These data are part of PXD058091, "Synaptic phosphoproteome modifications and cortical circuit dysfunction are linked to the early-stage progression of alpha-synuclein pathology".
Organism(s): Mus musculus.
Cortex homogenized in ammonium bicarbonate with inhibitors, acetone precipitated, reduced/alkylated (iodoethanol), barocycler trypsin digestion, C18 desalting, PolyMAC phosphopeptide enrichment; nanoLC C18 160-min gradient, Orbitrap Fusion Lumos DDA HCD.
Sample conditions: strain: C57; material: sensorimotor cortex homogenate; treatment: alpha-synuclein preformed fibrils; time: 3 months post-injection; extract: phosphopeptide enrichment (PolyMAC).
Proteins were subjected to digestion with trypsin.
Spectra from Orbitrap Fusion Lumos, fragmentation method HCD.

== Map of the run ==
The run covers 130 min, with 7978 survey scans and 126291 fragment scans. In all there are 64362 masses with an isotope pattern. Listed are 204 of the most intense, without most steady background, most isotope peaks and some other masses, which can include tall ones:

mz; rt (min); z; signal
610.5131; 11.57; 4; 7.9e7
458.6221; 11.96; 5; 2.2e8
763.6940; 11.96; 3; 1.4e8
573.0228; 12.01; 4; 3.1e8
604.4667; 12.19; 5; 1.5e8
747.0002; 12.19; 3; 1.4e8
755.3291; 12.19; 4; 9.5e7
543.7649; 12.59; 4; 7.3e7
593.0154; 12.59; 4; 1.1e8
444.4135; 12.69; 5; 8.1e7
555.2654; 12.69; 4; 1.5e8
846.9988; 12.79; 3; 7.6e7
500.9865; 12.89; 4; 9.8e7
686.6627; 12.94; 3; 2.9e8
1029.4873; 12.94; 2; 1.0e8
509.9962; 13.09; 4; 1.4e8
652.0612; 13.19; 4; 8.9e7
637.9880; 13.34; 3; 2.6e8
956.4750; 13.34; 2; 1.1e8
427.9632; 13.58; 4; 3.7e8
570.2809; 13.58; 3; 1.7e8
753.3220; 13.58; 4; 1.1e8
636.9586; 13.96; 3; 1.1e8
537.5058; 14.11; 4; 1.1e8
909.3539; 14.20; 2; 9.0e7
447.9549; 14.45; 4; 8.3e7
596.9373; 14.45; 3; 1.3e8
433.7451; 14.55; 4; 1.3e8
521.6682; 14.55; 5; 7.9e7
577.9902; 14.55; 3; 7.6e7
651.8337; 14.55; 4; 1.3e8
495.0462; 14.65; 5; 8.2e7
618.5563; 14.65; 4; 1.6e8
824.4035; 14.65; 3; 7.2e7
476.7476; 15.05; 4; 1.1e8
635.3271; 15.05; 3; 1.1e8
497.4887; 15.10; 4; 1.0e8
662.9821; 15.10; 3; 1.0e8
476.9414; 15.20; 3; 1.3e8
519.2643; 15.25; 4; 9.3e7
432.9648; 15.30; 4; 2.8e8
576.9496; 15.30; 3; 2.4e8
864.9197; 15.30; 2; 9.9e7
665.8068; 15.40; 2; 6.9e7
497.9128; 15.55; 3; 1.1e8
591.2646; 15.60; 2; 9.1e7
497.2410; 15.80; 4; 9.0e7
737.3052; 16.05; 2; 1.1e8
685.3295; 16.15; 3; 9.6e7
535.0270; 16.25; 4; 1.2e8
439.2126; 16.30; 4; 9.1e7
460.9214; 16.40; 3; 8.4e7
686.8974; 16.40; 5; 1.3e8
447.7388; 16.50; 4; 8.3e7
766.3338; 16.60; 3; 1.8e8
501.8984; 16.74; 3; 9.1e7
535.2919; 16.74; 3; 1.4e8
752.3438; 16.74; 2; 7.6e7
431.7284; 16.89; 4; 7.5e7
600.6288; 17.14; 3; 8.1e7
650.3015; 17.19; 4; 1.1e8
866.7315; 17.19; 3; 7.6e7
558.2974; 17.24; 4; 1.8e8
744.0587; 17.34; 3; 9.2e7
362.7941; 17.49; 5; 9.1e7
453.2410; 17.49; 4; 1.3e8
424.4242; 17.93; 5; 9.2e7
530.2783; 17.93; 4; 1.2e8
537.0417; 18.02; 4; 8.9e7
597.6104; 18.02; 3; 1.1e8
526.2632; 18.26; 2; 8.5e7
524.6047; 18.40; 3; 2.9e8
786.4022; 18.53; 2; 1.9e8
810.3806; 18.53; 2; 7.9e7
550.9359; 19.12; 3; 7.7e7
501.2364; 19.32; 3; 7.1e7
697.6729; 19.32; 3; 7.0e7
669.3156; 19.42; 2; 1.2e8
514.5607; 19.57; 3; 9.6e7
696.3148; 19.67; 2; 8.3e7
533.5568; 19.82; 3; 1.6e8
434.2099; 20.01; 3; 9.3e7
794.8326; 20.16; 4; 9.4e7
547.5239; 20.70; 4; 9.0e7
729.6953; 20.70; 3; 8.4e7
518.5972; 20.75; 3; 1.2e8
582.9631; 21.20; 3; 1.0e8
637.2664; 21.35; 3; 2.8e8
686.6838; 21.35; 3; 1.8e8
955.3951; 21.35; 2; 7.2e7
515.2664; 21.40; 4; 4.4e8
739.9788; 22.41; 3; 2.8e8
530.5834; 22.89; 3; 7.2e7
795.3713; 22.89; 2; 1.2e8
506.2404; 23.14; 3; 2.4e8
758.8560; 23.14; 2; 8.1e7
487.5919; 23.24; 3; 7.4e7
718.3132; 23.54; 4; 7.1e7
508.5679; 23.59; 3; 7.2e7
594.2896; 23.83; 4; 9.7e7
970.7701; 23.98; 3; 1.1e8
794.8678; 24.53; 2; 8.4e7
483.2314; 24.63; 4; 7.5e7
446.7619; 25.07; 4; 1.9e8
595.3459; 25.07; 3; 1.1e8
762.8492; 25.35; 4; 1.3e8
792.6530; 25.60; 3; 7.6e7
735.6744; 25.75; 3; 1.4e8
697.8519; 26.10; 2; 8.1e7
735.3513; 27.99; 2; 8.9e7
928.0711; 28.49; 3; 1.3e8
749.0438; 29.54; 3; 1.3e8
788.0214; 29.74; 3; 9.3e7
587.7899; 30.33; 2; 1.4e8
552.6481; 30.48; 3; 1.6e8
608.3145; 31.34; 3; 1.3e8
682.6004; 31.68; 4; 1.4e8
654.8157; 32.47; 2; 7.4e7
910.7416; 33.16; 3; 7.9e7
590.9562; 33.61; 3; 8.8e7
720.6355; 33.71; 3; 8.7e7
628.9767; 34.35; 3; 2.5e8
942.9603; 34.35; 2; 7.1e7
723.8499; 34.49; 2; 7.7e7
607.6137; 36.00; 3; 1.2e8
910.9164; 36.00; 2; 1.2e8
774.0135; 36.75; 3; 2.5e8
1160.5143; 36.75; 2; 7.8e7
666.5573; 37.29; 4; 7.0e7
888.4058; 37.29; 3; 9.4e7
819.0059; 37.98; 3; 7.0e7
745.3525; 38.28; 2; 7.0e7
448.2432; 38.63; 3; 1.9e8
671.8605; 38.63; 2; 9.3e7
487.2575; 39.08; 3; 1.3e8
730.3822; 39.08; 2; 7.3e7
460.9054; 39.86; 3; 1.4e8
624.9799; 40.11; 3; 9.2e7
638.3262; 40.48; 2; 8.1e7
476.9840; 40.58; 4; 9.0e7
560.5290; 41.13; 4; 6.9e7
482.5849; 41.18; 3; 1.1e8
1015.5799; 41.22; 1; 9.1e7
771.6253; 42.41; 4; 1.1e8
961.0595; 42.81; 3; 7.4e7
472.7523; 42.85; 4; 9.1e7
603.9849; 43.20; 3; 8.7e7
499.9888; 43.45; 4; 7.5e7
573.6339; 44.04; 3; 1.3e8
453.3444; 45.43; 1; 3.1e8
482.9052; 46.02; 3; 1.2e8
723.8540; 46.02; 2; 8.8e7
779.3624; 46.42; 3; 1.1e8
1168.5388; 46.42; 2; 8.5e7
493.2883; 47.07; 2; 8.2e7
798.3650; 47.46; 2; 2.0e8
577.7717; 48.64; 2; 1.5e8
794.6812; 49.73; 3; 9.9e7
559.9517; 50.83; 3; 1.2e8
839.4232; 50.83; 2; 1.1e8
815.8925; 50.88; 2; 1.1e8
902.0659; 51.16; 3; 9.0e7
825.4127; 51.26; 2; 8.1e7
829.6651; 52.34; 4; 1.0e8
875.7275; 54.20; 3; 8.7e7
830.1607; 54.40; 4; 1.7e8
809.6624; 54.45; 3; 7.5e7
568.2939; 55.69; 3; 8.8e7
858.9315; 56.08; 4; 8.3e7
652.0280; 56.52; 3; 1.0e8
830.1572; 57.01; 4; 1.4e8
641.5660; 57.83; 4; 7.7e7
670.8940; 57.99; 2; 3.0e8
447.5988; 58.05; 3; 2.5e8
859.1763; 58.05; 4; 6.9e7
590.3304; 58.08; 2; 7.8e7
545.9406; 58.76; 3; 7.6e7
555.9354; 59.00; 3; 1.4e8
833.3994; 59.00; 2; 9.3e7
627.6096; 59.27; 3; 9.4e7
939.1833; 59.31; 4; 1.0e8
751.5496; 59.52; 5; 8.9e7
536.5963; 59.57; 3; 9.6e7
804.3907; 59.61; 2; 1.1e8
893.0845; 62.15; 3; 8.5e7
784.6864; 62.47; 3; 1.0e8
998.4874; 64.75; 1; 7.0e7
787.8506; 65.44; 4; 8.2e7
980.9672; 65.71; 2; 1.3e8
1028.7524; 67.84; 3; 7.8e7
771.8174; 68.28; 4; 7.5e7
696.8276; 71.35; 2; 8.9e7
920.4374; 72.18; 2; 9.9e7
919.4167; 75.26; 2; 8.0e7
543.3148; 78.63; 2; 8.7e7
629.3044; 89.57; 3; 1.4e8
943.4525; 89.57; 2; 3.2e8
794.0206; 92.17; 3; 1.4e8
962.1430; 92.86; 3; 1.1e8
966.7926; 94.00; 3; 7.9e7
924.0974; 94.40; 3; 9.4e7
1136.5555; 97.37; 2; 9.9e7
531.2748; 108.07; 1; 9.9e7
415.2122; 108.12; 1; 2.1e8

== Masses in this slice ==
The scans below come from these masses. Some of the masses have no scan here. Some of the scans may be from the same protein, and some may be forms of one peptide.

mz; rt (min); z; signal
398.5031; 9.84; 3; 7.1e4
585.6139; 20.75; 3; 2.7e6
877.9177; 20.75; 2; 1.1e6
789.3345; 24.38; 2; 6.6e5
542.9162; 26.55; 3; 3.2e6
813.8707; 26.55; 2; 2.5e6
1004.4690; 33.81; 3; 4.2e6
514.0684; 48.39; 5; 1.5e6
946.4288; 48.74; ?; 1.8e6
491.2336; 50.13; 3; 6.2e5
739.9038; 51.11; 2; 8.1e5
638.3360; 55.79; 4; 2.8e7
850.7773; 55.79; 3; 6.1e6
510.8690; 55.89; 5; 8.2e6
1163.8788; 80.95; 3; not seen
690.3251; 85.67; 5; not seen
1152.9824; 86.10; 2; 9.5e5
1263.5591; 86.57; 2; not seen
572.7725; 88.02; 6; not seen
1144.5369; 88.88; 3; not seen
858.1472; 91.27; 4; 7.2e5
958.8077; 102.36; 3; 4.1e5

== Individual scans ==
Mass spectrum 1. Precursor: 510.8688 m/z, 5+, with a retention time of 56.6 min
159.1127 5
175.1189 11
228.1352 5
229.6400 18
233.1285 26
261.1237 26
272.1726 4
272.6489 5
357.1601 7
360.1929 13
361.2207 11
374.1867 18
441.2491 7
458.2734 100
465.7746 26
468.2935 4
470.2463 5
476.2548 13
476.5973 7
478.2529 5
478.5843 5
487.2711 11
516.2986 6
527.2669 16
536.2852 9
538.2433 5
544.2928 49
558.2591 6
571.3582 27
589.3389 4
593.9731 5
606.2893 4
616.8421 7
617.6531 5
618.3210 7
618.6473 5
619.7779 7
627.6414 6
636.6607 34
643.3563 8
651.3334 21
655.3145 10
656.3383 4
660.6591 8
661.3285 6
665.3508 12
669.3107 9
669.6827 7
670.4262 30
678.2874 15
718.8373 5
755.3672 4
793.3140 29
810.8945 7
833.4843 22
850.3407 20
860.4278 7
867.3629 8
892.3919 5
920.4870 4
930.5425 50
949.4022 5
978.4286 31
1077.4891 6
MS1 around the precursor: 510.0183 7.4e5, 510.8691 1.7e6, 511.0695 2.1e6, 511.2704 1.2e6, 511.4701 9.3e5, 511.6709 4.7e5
Candidate: KMNLGVGAYRDDN[+0.9840]GKPYVLPSVR
Confidence in the match: 0.85
Close rivals: anything else 0.15
Source protein: Aspartate aminotransferase, mitochondrial (Got2, P05202)
Fragment ions: y1 = 175.1189, y3 = 361.2207, y4 = 458.2734, y4^2+ = 229.6400, y5 = 571.3582, y6 = 670.4262, y7 = 833.4843, y8 = 930.5425, y8^2+ = 465.7746, y15^3+ = 593.9731, y16^3+ = 617.6531, y17^3+ = 636.6607, y18^3+ = 669.6827, b3 = 374.1867, b4 = 487.2711, b5 = 544.2928, b5^2+ = 272.6489, b6 = 643.3563, b15^2+ = 810.8945, b17^3+ = 627.6414, b18^3+ = 660.6591, y4-NH3 = 441.2491, b3-NH3 = 357.1601, b4-NH3 = 470.2463, b5-NH3 = 527.2669, a5 = 516.2986, int(NL) = 228.1352, int(PY-CO) = 233.1285, int(PY) = 261.1237, int(PYV) = 360.1929

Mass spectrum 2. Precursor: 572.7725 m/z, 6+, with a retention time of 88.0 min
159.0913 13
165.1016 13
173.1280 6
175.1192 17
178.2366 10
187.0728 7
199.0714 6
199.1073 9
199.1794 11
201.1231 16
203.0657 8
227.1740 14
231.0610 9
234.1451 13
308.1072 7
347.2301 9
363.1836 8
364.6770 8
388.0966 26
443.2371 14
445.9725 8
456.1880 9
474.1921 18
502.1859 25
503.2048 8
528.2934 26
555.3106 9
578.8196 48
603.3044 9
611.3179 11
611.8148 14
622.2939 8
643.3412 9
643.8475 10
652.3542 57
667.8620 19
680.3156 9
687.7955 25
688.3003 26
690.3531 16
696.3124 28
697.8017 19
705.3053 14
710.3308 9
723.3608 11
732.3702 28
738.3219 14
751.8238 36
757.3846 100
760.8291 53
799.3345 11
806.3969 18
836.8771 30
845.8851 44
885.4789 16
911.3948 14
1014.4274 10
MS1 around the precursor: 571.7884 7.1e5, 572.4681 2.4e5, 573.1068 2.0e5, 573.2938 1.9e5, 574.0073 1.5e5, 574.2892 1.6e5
Candidate: EGSSHNWQHITDQIGMFC[+57.0215]FTGLKPEQVER
Confidence in the match: 0.90
Source protein: Aspartate aminotransferase, mitochondrial (Got2, P05202)
Fragment ions: y1 = 175.1192, y6 = 757.3846, y7 = 885.4789, y9^2+ = 528.2934, y10^2+ = 578.8196, y11^2+ = 652.3542, y12^2+ = 732.3702, b2 = 187.0728, b13^2+ = 760.8291, b15^2+ = 845.8851, b16^2+ = 911.3948, y12-H2O^2+ = 723.3608, b12-H2O^2+ = 687.7955, b13-H2O^2+ = 751.8238, b15-H2O^2+ = 836.8771, int(FC[+57.0215]) = 308.1072, imm. W = 159.0913, b12-H2O^2+ isotope = 688.3003

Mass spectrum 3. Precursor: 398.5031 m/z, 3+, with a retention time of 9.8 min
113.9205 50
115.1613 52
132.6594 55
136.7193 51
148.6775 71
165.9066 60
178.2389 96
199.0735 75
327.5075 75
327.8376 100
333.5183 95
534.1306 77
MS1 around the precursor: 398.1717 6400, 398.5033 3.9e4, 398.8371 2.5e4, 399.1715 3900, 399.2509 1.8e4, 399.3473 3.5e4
Candidate: no reliable match

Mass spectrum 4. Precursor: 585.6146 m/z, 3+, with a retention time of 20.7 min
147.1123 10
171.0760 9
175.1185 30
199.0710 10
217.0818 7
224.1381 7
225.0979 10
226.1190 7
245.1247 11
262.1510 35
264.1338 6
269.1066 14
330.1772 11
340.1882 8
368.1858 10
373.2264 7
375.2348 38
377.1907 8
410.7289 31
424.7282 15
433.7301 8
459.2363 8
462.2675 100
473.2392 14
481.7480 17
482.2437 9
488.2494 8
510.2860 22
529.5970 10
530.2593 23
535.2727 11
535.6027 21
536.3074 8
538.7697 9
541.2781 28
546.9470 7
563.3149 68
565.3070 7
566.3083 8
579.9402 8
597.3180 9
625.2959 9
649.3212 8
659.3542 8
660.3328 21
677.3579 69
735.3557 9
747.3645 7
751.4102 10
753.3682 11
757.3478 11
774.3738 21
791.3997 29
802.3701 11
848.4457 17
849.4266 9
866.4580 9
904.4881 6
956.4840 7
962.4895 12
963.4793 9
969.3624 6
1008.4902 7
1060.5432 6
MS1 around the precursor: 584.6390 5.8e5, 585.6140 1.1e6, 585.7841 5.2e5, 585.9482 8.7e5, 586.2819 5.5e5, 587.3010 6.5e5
Candidate: KLMHSS[+79.9663]SLNNTSISR
Confidence in the match: 0.60
Close rivals: KLMHSSS[+79.9663]LNNTSISR 0.40
Source protein: Phosphodiesterase (Pde4b, B1AWC9)
Fragment ions (best match): y1 = 175.1185, y2 = 262.1510, y3 = 375.2348, y4 = 462.2675, y5 = 563.3149, y6 = 677.3579, y7 = 791.3997, y8 = 904.4881, b3 = 373.2264, b4 = 510.2860, b5 = 597.3180, y2-NH3 = 245.1247, y6-NH3 = 660.3328, y6-H2O^2+ = 330.1772, y7-NH3 = 774.3738, y10-H3PO4 = 1060.5432, b7-H3PO4 = 753.3682, b7-H3PO4^2+ = 377.1907, b8-H3PO4 = 866.4580, b8-H3PO4^2+ = 433.7301, precursor-NH3^3+ = 579.9402, int(HS) = 225.0979, int(MH) = 269.1066

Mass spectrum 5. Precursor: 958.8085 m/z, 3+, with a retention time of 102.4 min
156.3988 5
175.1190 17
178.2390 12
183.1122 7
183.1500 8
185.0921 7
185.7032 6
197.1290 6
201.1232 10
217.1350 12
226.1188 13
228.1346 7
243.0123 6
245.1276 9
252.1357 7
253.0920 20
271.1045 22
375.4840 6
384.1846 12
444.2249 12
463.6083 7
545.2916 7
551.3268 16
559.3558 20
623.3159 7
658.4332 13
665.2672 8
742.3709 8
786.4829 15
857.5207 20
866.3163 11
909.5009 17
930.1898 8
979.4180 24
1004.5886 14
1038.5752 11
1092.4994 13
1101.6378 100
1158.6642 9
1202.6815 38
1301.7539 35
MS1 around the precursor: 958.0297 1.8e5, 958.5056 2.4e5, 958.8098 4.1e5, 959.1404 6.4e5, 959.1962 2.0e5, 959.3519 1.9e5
Candidate: NSS[+79.9663]LPSEQHGDDLIVTPFAQVLASLR
Confidence in the match: 0.40
Close rivals: NS[+79.9663]SLPSEQHGDDLIVTPFAQVLASLR 0.40; NSSLPS[+79.9663]EQHGDDLIVTPFAQVLASLR 0.10
Source protein: Phosphodiesterase (Pde4b, B1AWC9)
Fragment ions (best match): y1 = 175.1190, y5 = 559.3558, y7 = 786.4829, y8 = 857.5207, y9 = 1004.5886, y10 = 1101.6378, y10^2+ = 551.3268, y11 = 1202.6815, y12 = 1301.7539, b3-H3PO4 = 271.1045, b4-H3PO4 = 384.1846, int(VT-H2O) = 183.1122, int(PS) = 185.0921, int(VT) = 201.1232, int(PF-CO) = 217.1350, int(QV) = 228.1346, int(PF) = 245.1276, int(PFAQ) = 444.2249

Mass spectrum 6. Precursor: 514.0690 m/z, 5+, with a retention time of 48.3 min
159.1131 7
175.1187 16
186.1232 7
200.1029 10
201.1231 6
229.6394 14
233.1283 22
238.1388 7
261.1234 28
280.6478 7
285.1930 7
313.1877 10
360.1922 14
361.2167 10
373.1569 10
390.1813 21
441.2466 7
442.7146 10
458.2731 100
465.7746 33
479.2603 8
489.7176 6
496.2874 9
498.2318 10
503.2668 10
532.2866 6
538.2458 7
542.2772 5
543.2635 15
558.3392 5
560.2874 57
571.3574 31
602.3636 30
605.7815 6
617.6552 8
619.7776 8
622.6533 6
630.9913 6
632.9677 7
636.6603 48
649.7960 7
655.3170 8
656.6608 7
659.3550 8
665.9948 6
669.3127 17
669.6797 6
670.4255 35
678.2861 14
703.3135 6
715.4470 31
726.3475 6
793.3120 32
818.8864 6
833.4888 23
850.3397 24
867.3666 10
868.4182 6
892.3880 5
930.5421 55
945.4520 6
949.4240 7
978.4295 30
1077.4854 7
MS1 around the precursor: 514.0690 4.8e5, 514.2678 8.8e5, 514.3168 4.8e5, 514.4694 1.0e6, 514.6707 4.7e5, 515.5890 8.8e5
Candidate: KM[+15.9949]NLGVGAYRDDN[+0.9840]GKPYVLPSVR
Confidence in the match: 0.45
Close rivals: anything else 0.55
Source protein: Aspartate aminotransferase, mitochondrial (Got2, P05202), if the peptide is right
Fragment ions: y1 = 175.1187, y3 = 361.2167, y4 = 458.2731, y4^2+ = 229.6394, y5 = 571.3574, y6 = 670.4255, y7 = 833.4888, y8 = 930.5421, y8^2+ = 465.7746, y10^2+ = 558.3392, y16^3+ = 617.6552, y17^3+ = 636.6603, y18^3+ = 669.6797, b3 = 390.1813, b4 = 503.2668, b5 = 560.2874, b5^2+ = 280.6478, b6 = 659.3550, b15^2+ = 818.8864, b17^3+ = 632.9677, b18^3+ = 665.9948, y4-NH3 = 441.2466, b3-NH3 = 373.1569, b5-CH4SO = 496.2874, b5-H2O = 542.2772, b5-NH3 = 543.2635, int(GK) = 186.1232, int(PY-CO) = 233.1283, int(PY) = 261.1234, int(PYV) = 360.1922

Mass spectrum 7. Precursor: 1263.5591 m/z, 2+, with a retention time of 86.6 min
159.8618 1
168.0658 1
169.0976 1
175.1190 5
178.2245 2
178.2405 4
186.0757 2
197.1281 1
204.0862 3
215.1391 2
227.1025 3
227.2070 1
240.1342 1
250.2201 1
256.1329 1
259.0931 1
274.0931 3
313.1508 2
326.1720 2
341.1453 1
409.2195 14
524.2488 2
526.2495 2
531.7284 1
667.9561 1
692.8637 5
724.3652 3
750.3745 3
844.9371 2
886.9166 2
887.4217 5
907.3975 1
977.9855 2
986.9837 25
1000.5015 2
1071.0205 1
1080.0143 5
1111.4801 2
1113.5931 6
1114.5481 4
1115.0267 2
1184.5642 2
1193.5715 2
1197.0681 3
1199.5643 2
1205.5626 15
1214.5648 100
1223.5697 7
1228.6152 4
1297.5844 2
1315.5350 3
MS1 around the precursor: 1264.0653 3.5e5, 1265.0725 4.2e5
Candidate: AES[+79.9663]ADSLGSEDRDLLYSIDAYR
Confidence in the match: 0.98
Source protein: Anillin (Anln, Q8K298)
Fragment ions: y1 = 175.1190, y3 = 409.2195, y4 = 524.2488, y6 = 724.3652, y7 = 887.4217, y8 = 1000.5015, y9 = 1113.5931, y10 = 1228.6152, y11^2+ = 692.8637, y12^2+ = 750.3745, y15^2+ = 886.9166, y17^2+ = 986.9837, y19^2+ = 1080.0143, y17-H2O^2+ = 977.9855, y19-H2O^2+ = 1071.0205, y20-H3PO4^2+ = 1114.5481, b4-H3PO4 = 341.1453, b13-H3PO4 = 1315.5350, precursor-H3PO4^2+ = 1214.5648

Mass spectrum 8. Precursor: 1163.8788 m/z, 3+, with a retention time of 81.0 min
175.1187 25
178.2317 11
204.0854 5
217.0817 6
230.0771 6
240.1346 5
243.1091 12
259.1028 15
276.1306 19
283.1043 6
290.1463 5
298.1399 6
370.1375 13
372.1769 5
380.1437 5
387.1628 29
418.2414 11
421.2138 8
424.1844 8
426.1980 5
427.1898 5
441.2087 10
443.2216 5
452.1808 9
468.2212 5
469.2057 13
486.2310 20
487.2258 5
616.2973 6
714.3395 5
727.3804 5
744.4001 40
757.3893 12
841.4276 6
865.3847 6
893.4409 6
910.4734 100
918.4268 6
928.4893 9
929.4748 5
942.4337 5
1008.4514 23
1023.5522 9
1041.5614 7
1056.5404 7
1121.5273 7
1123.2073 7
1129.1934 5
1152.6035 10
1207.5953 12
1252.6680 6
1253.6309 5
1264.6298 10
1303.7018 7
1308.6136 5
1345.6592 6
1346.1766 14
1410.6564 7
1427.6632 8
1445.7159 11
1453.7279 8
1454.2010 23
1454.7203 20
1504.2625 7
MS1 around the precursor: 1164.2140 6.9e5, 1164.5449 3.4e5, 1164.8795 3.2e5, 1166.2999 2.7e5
Candidate: SGNQVSEYISNTFLDKQNDVEIPS[+79.9663]PTQKDR
Confidence in the match: 0.98
Source protein: Phosphodiesterase (Pde4b, B1AWC9)
Fragment ions: y1 = 175.1187, y2 = 290.1463, y3 = 418.2414, y6 = 744.4001, y8 = 1008.4514, y9 = 1121.5273, b3 = 259.1028, b4 = 387.1628, b5 = 486.2310, y6-NH3 = 727.3804, y8-H3PO4 = 910.4734, y9-H3PO4 = 1023.5522, y10-H3PO4 = 1152.6035, y18-H3PO4^2+ = 1056.5404, y21-H3PO4^2+ = 1207.5953, b4-NH3 = 370.1375, b5-H2O = 468.2212, b5-NH3 = 469.2057, int(SE) = 217.0817, int(ND) = 230.0771, int(NQ) = 243.1091, int(SEY) = 380.1437

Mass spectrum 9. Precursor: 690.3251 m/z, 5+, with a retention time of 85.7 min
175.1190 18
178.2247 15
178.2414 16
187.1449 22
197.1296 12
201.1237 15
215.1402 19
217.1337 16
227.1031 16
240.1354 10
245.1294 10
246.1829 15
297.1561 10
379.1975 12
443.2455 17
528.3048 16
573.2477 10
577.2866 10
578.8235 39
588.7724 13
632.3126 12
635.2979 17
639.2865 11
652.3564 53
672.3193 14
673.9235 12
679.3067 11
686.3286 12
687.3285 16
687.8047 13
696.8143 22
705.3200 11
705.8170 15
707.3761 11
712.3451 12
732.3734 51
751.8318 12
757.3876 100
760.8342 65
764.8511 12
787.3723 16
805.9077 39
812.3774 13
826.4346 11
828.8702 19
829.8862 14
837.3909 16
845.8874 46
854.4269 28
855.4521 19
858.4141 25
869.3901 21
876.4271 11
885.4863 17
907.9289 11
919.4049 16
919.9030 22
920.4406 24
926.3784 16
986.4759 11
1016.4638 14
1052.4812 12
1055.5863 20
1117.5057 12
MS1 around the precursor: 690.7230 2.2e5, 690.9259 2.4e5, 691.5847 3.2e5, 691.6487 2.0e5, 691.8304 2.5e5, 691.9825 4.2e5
Against scan 2, this peptide measures about 16.00 Da heavier. Recurring here: that scan's b13^2+, b15^2+, y1, y6, y7, y10^2+, y11^2+ and y12^2+. Moved by the same mass, divided by the ion's charge: that scan's b16^2+ to 919.4049.
Candidate: EGSSHNWQHITDQIGM[+15.9949]FC[+57.0215]FTGLKPEQVER
Confidence in the match: 0.99
Source protein: Aspartate aminotransferase, mitochondrial (Got2, P05202)
Fragment ions: y1 = 175.1190, y6 = 757.3876, y6^2+ = 379.1975, y7 = 885.4863, y7^2+ = 443.2455, y9 = 1055.5863, y10^2+ = 578.8235, y11^2+ = 652.3564, y12^2+ = 732.3734, y13^2+ = 805.9077, y15^2+ = 907.9289, b8 = 926.3784, b11^2+ = 639.2865, b13^2+ = 760.8342, b15^2+ = 845.8874, b16^2+ = 919.4049, b12-H2O^2+ = 687.8047, b13-H2O^2+ = 751.8318, int(IT-CO) = 187.1449, int(IT-H2O) = 197.1296, int(IT) = 215.1402, int(PE) = 227.1031, b16^2+ isotope = 919.9030

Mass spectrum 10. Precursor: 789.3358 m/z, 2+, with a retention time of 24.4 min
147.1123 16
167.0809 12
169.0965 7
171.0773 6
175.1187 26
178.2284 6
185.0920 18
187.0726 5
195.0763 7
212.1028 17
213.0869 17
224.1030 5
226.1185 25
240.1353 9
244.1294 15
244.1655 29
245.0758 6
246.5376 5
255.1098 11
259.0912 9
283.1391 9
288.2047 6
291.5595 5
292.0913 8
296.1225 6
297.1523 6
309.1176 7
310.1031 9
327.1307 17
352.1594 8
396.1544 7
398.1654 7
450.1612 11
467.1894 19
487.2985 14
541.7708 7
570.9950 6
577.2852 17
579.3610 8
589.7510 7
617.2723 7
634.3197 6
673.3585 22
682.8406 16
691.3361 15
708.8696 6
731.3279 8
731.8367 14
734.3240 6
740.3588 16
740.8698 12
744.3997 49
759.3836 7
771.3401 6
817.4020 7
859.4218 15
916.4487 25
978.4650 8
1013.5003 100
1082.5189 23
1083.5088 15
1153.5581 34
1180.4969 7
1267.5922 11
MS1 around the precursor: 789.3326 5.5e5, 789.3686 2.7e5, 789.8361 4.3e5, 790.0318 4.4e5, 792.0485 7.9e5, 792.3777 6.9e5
Candidate: DPNAS[+79.9663]PGDAGEQAIR
Confidence in the match: 0.99
Source protein: Vinculin (Vcl, Q64727)
Fragment ions: y1 = 175.1187, y2 = 288.2047, y4 = 487.2985, y6 = 673.3585, y7 = 744.3997, y8 = 859.4218, y9 = 916.4487, y10 = 1013.5003, y11 = 1180.4969, b2 = 213.0869, b3 = 327.1307, b4 = 398.1654, y11-H3PO4 = 1082.5189, y12-H3PO4 = 1153.5581, y12-H3PO4^2+ = 577.2852, y12-H2O^2+ = 617.2723, y13-H3PO4 = 1267.5922, b2-H2O = 195.0763, b3-H2O = 309.1176, b3-NH3 = 310.1031, b5-H3PO4 = 467.1894, a2 = 185.0920, int(DA) = 187.0726, int(PN) = 212.1028, int(PNA) = 283.1391

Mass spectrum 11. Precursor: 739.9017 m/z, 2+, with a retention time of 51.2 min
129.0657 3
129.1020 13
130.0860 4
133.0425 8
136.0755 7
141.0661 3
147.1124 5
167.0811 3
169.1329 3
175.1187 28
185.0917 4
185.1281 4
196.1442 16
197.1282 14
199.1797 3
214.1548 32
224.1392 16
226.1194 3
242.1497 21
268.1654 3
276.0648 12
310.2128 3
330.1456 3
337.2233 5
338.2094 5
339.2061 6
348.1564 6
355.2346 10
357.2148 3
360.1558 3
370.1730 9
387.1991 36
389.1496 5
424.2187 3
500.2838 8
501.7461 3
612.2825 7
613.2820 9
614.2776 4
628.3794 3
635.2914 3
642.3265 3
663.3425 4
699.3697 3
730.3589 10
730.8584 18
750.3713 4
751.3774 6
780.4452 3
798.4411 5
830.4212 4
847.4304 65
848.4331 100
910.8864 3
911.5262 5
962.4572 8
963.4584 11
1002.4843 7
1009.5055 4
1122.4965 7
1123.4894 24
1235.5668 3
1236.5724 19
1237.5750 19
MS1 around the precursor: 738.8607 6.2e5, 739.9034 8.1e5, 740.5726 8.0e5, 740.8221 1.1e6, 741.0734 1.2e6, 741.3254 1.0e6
Candidate: IAATILT[+79.9663]SPDLRK
Confidence in the match: 0.45
Close rivals: IAATILTS[+79.9663]PDLRK 0.40
Source protein: Aspartate aminotransferase, mitochondrial (Got2, P05202)
Fragment ions (best match): y1 = 147.1124, y5 = 628.3794, y8 = 1009.5055, b2 = 185.1281, b4 = 357.2148, y1-H2O = 129.1020, y1-NH3 = 130.0860, y7-H3PO4 = 798.4411, y8-H3PO4 = 911.5262, b4-H2O = 339.2061
Likely interfering peptide: QLIC[+57.0215]DPSYIPDR, 2+, precursor 738.86. Ions: y1 = 175.1187, b2 = 242.1497, b3 = 355.2346, y3 = 387.1991, y4 = 500.2838, y5 = 663.3425, y6 = 750.3713, y7 = 847.4304, y8 = 962.4572, y10 = 1235.5668

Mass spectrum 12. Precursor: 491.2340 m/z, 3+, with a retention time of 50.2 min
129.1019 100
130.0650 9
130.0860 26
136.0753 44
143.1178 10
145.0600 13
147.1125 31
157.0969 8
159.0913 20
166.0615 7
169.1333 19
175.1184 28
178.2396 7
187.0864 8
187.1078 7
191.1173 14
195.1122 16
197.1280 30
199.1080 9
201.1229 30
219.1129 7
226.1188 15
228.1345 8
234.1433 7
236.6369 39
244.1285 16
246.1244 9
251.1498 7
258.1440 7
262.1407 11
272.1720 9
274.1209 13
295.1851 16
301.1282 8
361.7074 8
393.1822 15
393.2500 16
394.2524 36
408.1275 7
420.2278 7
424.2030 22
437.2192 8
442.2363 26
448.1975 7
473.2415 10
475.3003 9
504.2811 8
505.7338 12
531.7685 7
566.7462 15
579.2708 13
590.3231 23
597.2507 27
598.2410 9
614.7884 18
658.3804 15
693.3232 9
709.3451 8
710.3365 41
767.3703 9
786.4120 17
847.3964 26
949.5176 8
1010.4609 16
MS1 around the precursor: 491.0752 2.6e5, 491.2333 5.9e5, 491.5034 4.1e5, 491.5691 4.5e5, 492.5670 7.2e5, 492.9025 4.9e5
Candidate: SGVAFYHLGDYDK
Confidence in the match: 0.99
Source protein: Tetratricopeptide repeat protein 9A (Ttc9, Q3V038)
Fragment ions: y1 = 147.1125, y2 = 262.1407, y5 = 597.2507, y6 = 710.3365, y7 = 847.3964, y7^2+ = 424.2030, y8 = 1010.4609, y8^2+ = 505.7338, y9^2+ = 579.2708, y10^2+ = 614.7884, b2 = 145.0600, b3 = 244.1285, y1-H2O = 129.1019, y1-NH3 = 130.0860, b3-H2O = 226.1188, int(GVA) = 228.1345, int(FYH) = 448.1975, imm. Y = 136.0753

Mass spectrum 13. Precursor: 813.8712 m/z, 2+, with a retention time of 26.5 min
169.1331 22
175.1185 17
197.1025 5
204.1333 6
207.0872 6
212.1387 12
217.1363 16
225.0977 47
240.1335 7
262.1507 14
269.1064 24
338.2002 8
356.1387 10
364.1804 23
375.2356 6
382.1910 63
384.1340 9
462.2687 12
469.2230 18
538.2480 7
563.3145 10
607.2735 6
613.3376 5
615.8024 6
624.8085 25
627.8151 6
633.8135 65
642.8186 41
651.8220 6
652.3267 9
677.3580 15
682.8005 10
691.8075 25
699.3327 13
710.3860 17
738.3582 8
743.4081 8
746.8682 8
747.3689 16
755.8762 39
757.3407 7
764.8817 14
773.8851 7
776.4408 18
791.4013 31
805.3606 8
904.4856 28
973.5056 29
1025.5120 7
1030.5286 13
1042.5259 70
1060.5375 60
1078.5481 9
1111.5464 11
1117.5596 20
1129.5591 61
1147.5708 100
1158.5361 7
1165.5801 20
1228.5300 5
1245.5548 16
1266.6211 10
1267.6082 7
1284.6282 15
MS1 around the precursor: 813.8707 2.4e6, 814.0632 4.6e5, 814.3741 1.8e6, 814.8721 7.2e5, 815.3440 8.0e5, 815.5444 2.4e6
Candidate: LMHSSS[+79.9663]LNNTSISR
Confidence in the match: 0.90
Close rivals: LMHSS[+79.9663]SLNNTSISR 0.05
Source protein: Phosphodiesterase (Pde4b, B1AWC9)
Fragment ions (best match): y1 = 175.1185, y2 = 262.1507, y3 = 375.2356, y4 = 462.2687, y5 = 563.3145, y6 = 677.3580, y7 = 791.4013, y8 = 904.4856, y11 = 1245.5548, y12^2+ = 691.8075, b3 = 382.1910, b4 = 469.2230, y9-H3PO4 = 973.5056, y10-H3PO4 = 1060.5375, y11-H3PO4 = 1147.5708, y11-NH3 = 1228.5300, y12-H3PO4 = 1284.6282, y12-H3PO4^2+ = 642.8186, y12-H2O^2+ = 682.8005, b3-H2O = 364.1804, b5-H2O = 538.2480, b7-H3PO4 = 738.3582, b12-H3PO4 = 1267.6082, a2 = 217.1363, precursor-H3PO4^2+ = 764.8817, precursor-NH3^2+ = 805.3606, int(HS-CO) = 197.1025, int(HS-H2O) = 207.0872, int(HS) = 225.0977, int(MH) = 269.1064, int(MHS) = 356.1387

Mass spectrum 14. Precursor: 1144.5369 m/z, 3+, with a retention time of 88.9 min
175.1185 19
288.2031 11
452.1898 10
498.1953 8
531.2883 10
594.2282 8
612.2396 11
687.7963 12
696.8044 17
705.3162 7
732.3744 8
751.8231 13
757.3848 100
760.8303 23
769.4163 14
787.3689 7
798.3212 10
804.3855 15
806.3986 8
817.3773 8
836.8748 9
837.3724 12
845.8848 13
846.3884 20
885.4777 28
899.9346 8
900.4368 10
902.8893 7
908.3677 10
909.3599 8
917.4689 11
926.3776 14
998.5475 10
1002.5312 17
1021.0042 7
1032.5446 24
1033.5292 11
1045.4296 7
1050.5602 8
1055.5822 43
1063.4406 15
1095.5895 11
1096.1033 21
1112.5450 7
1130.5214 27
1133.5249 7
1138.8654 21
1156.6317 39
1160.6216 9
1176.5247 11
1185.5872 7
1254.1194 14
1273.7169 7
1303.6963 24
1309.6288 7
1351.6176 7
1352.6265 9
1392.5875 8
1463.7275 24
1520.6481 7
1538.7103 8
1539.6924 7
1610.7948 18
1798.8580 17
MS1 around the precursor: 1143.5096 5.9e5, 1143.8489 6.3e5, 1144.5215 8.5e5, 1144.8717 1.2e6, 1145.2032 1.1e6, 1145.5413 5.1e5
The same neutral mass as scan 2, at another charge. The peaks in common include scan 2's b13^2+, b15^2+, y1, y6, y7 and y12^2+.
Candidate: EGSSHNWQHITDQIGMFC[+57.0215]FTGLKPEQVER
Confidence in the match: 0.99
Source protein: Aspartate aminotransferase, mitochondrial (Got2, P05202)
Fragment ions: y1 = 175.1185, y4 = 531.2883, y6 = 757.3848, y7 = 885.4777, y8 = 998.5475, y9 = 1055.5822, y10 = 1156.6317, y11 = 1303.6963, y12 = 1463.7275, y12^2+ = 732.3744, y13 = 1610.7948, y15 = 1798.8580, y15^2+ = 899.9346, b5 = 498.1953, b6 = 612.2396, b7 = 798.3212, b8 = 926.3776, b9 = 1063.4406, b10 = 1176.5247, b12 = 1392.5875, b12^2+ = 696.8044, b13 = 1520.6481, b13^2+ = 760.8303, b14^2+ = 817.3773, b15^2+ = 845.8848, b6-H2O = 594.2282, b8-H2O = 908.3677, b8-NH3 = 909.3599, b9-H2O = 1045.4296, b12-H2O^2+ = 687.7963, b13-H2O^2+ = 751.8231, b15-H2O^2+ = 836.8748, b15-NH3^2+ = 837.3724, b16-NH3^2+ = 902.8893, precursor-NH3^3+ = 1138.8654, b15^2+ isotope = 846.3884, y15^2+ isotope = 900.4368

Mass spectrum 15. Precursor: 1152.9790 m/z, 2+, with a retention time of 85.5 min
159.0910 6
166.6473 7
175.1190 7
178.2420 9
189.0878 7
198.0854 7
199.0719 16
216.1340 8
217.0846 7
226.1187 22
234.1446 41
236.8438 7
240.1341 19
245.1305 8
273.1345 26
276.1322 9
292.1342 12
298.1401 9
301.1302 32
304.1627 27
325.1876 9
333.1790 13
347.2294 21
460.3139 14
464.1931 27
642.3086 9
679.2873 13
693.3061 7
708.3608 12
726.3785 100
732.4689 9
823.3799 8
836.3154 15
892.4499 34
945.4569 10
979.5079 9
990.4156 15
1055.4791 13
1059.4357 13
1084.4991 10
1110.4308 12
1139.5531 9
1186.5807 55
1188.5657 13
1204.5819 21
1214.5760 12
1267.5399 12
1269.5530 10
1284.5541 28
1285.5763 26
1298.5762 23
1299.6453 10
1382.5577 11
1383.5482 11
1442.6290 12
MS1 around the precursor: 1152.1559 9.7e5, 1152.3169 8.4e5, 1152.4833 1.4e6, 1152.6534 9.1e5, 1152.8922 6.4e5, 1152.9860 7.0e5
Candidate: NWYQSMIPQS[+79.9663]PS[+79.9663]PPLDER
Confidence in the match: 0.99
Source protein: Phosphodiesterase (Pde4b, B1AWC9)
Fragment ions: y1 = 175.1190, y2 = 304.1627, y6 = 726.3785, b2 = 301.1302, b3 = 464.1931, b5 = 679.2873, y6-H2O = 708.3608, y8-H3PO4 = 892.4499, y11-H3PO4 = 1284.5541, a2 = 273.1345, imm. W = 159.0910

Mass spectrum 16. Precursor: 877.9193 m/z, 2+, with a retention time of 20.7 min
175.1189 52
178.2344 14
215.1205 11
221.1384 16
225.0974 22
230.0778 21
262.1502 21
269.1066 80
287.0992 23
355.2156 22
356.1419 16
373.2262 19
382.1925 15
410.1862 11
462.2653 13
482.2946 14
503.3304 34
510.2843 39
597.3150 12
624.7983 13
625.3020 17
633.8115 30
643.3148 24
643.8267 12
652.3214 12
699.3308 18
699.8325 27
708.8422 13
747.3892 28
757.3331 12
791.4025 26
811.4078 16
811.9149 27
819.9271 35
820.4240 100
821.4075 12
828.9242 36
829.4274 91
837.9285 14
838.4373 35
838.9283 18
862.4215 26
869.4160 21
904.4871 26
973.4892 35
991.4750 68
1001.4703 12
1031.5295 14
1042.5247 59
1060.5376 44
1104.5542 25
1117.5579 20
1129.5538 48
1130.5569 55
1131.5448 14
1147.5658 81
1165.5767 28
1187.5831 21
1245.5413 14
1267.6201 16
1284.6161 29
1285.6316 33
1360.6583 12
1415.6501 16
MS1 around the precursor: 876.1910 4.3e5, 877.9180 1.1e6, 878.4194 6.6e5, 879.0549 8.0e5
Compared with scan 13, this peptide measures about 128.10 Da heavier. Shared peaks include that scan's y1, y2, y4, y7, y8 and y11. Shifted by that mass: scan 13's b3 to 510.2843 (b4 here), b4 to 597.3150 (b5 here).
Candidate: KLMHSSS[+79.9663]LNNTSISR
Confidence in the match: 0.85
Close rivals: KLMHSS[+79.9663]SLNNTSISR 0.10
Source protein: Phosphodiesterase (Pde4b, B1AWC9)
Fragment ions (best match): y1 = 175.1189, y2 = 262.1502, y4 = 462.2653, y7 = 791.4025, y8 = 904.4871, y11 = 1245.5413, y13^2+ = 757.3331, b3 = 373.2262, b4 = 510.2843, b5 = 597.3150, y10-H3PO4 = 1060.5376, y11-H3PO4 = 1147.5658, y12-H3PO4 = 1284.6161, y13-H3PO4 = 1415.6501, b3-H2O = 355.2156, precursor-H3PO4^2+ = 828.9242, int(LMH) = 382.1925

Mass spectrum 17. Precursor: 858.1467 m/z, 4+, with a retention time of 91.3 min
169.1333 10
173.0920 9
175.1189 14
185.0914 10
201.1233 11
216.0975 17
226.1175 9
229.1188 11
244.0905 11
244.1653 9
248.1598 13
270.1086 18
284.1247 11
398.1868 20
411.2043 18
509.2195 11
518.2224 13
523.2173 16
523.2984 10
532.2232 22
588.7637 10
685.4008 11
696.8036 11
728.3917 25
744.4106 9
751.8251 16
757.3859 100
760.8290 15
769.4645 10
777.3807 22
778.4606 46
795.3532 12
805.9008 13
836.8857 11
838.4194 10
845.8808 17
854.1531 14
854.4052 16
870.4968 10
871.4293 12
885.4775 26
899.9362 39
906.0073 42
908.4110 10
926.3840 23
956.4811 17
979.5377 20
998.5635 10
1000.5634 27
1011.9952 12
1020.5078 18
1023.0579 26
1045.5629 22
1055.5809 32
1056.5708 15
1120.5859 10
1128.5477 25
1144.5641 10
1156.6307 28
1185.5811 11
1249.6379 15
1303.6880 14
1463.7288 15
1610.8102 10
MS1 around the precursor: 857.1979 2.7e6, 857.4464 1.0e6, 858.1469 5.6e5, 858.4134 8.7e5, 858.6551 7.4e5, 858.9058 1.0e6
Candidate: unknown

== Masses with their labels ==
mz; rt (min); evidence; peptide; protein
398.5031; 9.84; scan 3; unlabelled; -
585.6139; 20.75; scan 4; KLMHSS[+79.9663]SLNNTSISR (site uncertain); Pde4b
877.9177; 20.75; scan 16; KLMHSSS[+79.9663]LNNTSISR (site uncertain); Pde4b
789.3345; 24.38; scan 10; DPNAS[+79.9663]PGDAGEQAIR; Vcl
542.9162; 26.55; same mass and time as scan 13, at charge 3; LMHSSS[+79.9663]LNNTSISR (site uncertain); Pde4b
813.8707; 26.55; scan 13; LMHSSS[+79.9663]LNNTSISR (site uncertain); Pde4b
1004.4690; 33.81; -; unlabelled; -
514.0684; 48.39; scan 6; KM[+15.9949]NLGVGAYRDDN[+0.9840]GKPYVLPSVR (only a guess); Got2, if the peptide is right
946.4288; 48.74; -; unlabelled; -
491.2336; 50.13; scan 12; SGVAFYHLGDYDK; Ttc9
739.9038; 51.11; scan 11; IAATILT[+79.9663]SPDLRK (site uncertain); Got2
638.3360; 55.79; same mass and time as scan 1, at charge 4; KMNLGVGAYRDDN[+0.9840]GKPYVLPSVR; Got2
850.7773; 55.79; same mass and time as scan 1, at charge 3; KMNLGVGAYRDDN[+0.9840]GKPYVLPSVR; Got2
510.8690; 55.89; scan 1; KMNLGVGAYRDDN[+0.9840]GKPYVLPSVR; Got2
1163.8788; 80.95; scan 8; SGNQVSEYISNTFLDKQNDVEIPS[+79.9663]PTQKDR; Pde4b
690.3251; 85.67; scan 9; EGSSHNWQHITDQIGM[+15.9949]FC[+57.0215]FTGLKPEQVER; Got2
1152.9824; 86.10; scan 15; NWYQSMIPQS[+79.9663]PS[+79.9663]PPLDER; Pde4b
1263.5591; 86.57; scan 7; AES[+79.9663]ADSLGSEDRDLLYSIDAYR; Anln
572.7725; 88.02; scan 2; EGSSHNWQHITDQIGMFC[+57.0215]FTGLKPEQVER; Got2
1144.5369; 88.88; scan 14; EGSSHNWQHITDQIGMFC[+57.0215]FTGLKPEQVER; Got2
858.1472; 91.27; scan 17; unlabelled; -
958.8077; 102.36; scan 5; NSS[+79.9663]LPSEQHGDDLIVTPFAQVLASLR (site uncertain); Pde4b

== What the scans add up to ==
- Scans 1, 2, 9, 11 and 14: 3 peptides of Aspartate aminotransferase, mitochondrial (Got2, P05202). These scans cover residues 59-81, 326-338 and 365-393 of its 430 residues. Scan 6 may belong here too.
- Scans 4, 5, 8, 13, 15 and 16: 5 peptides of Phosphodiesterase (Pde4b, B1AWC9). These scans cover residues 152-177, 267-296, 313-327 and 650-667 of its 736 residues.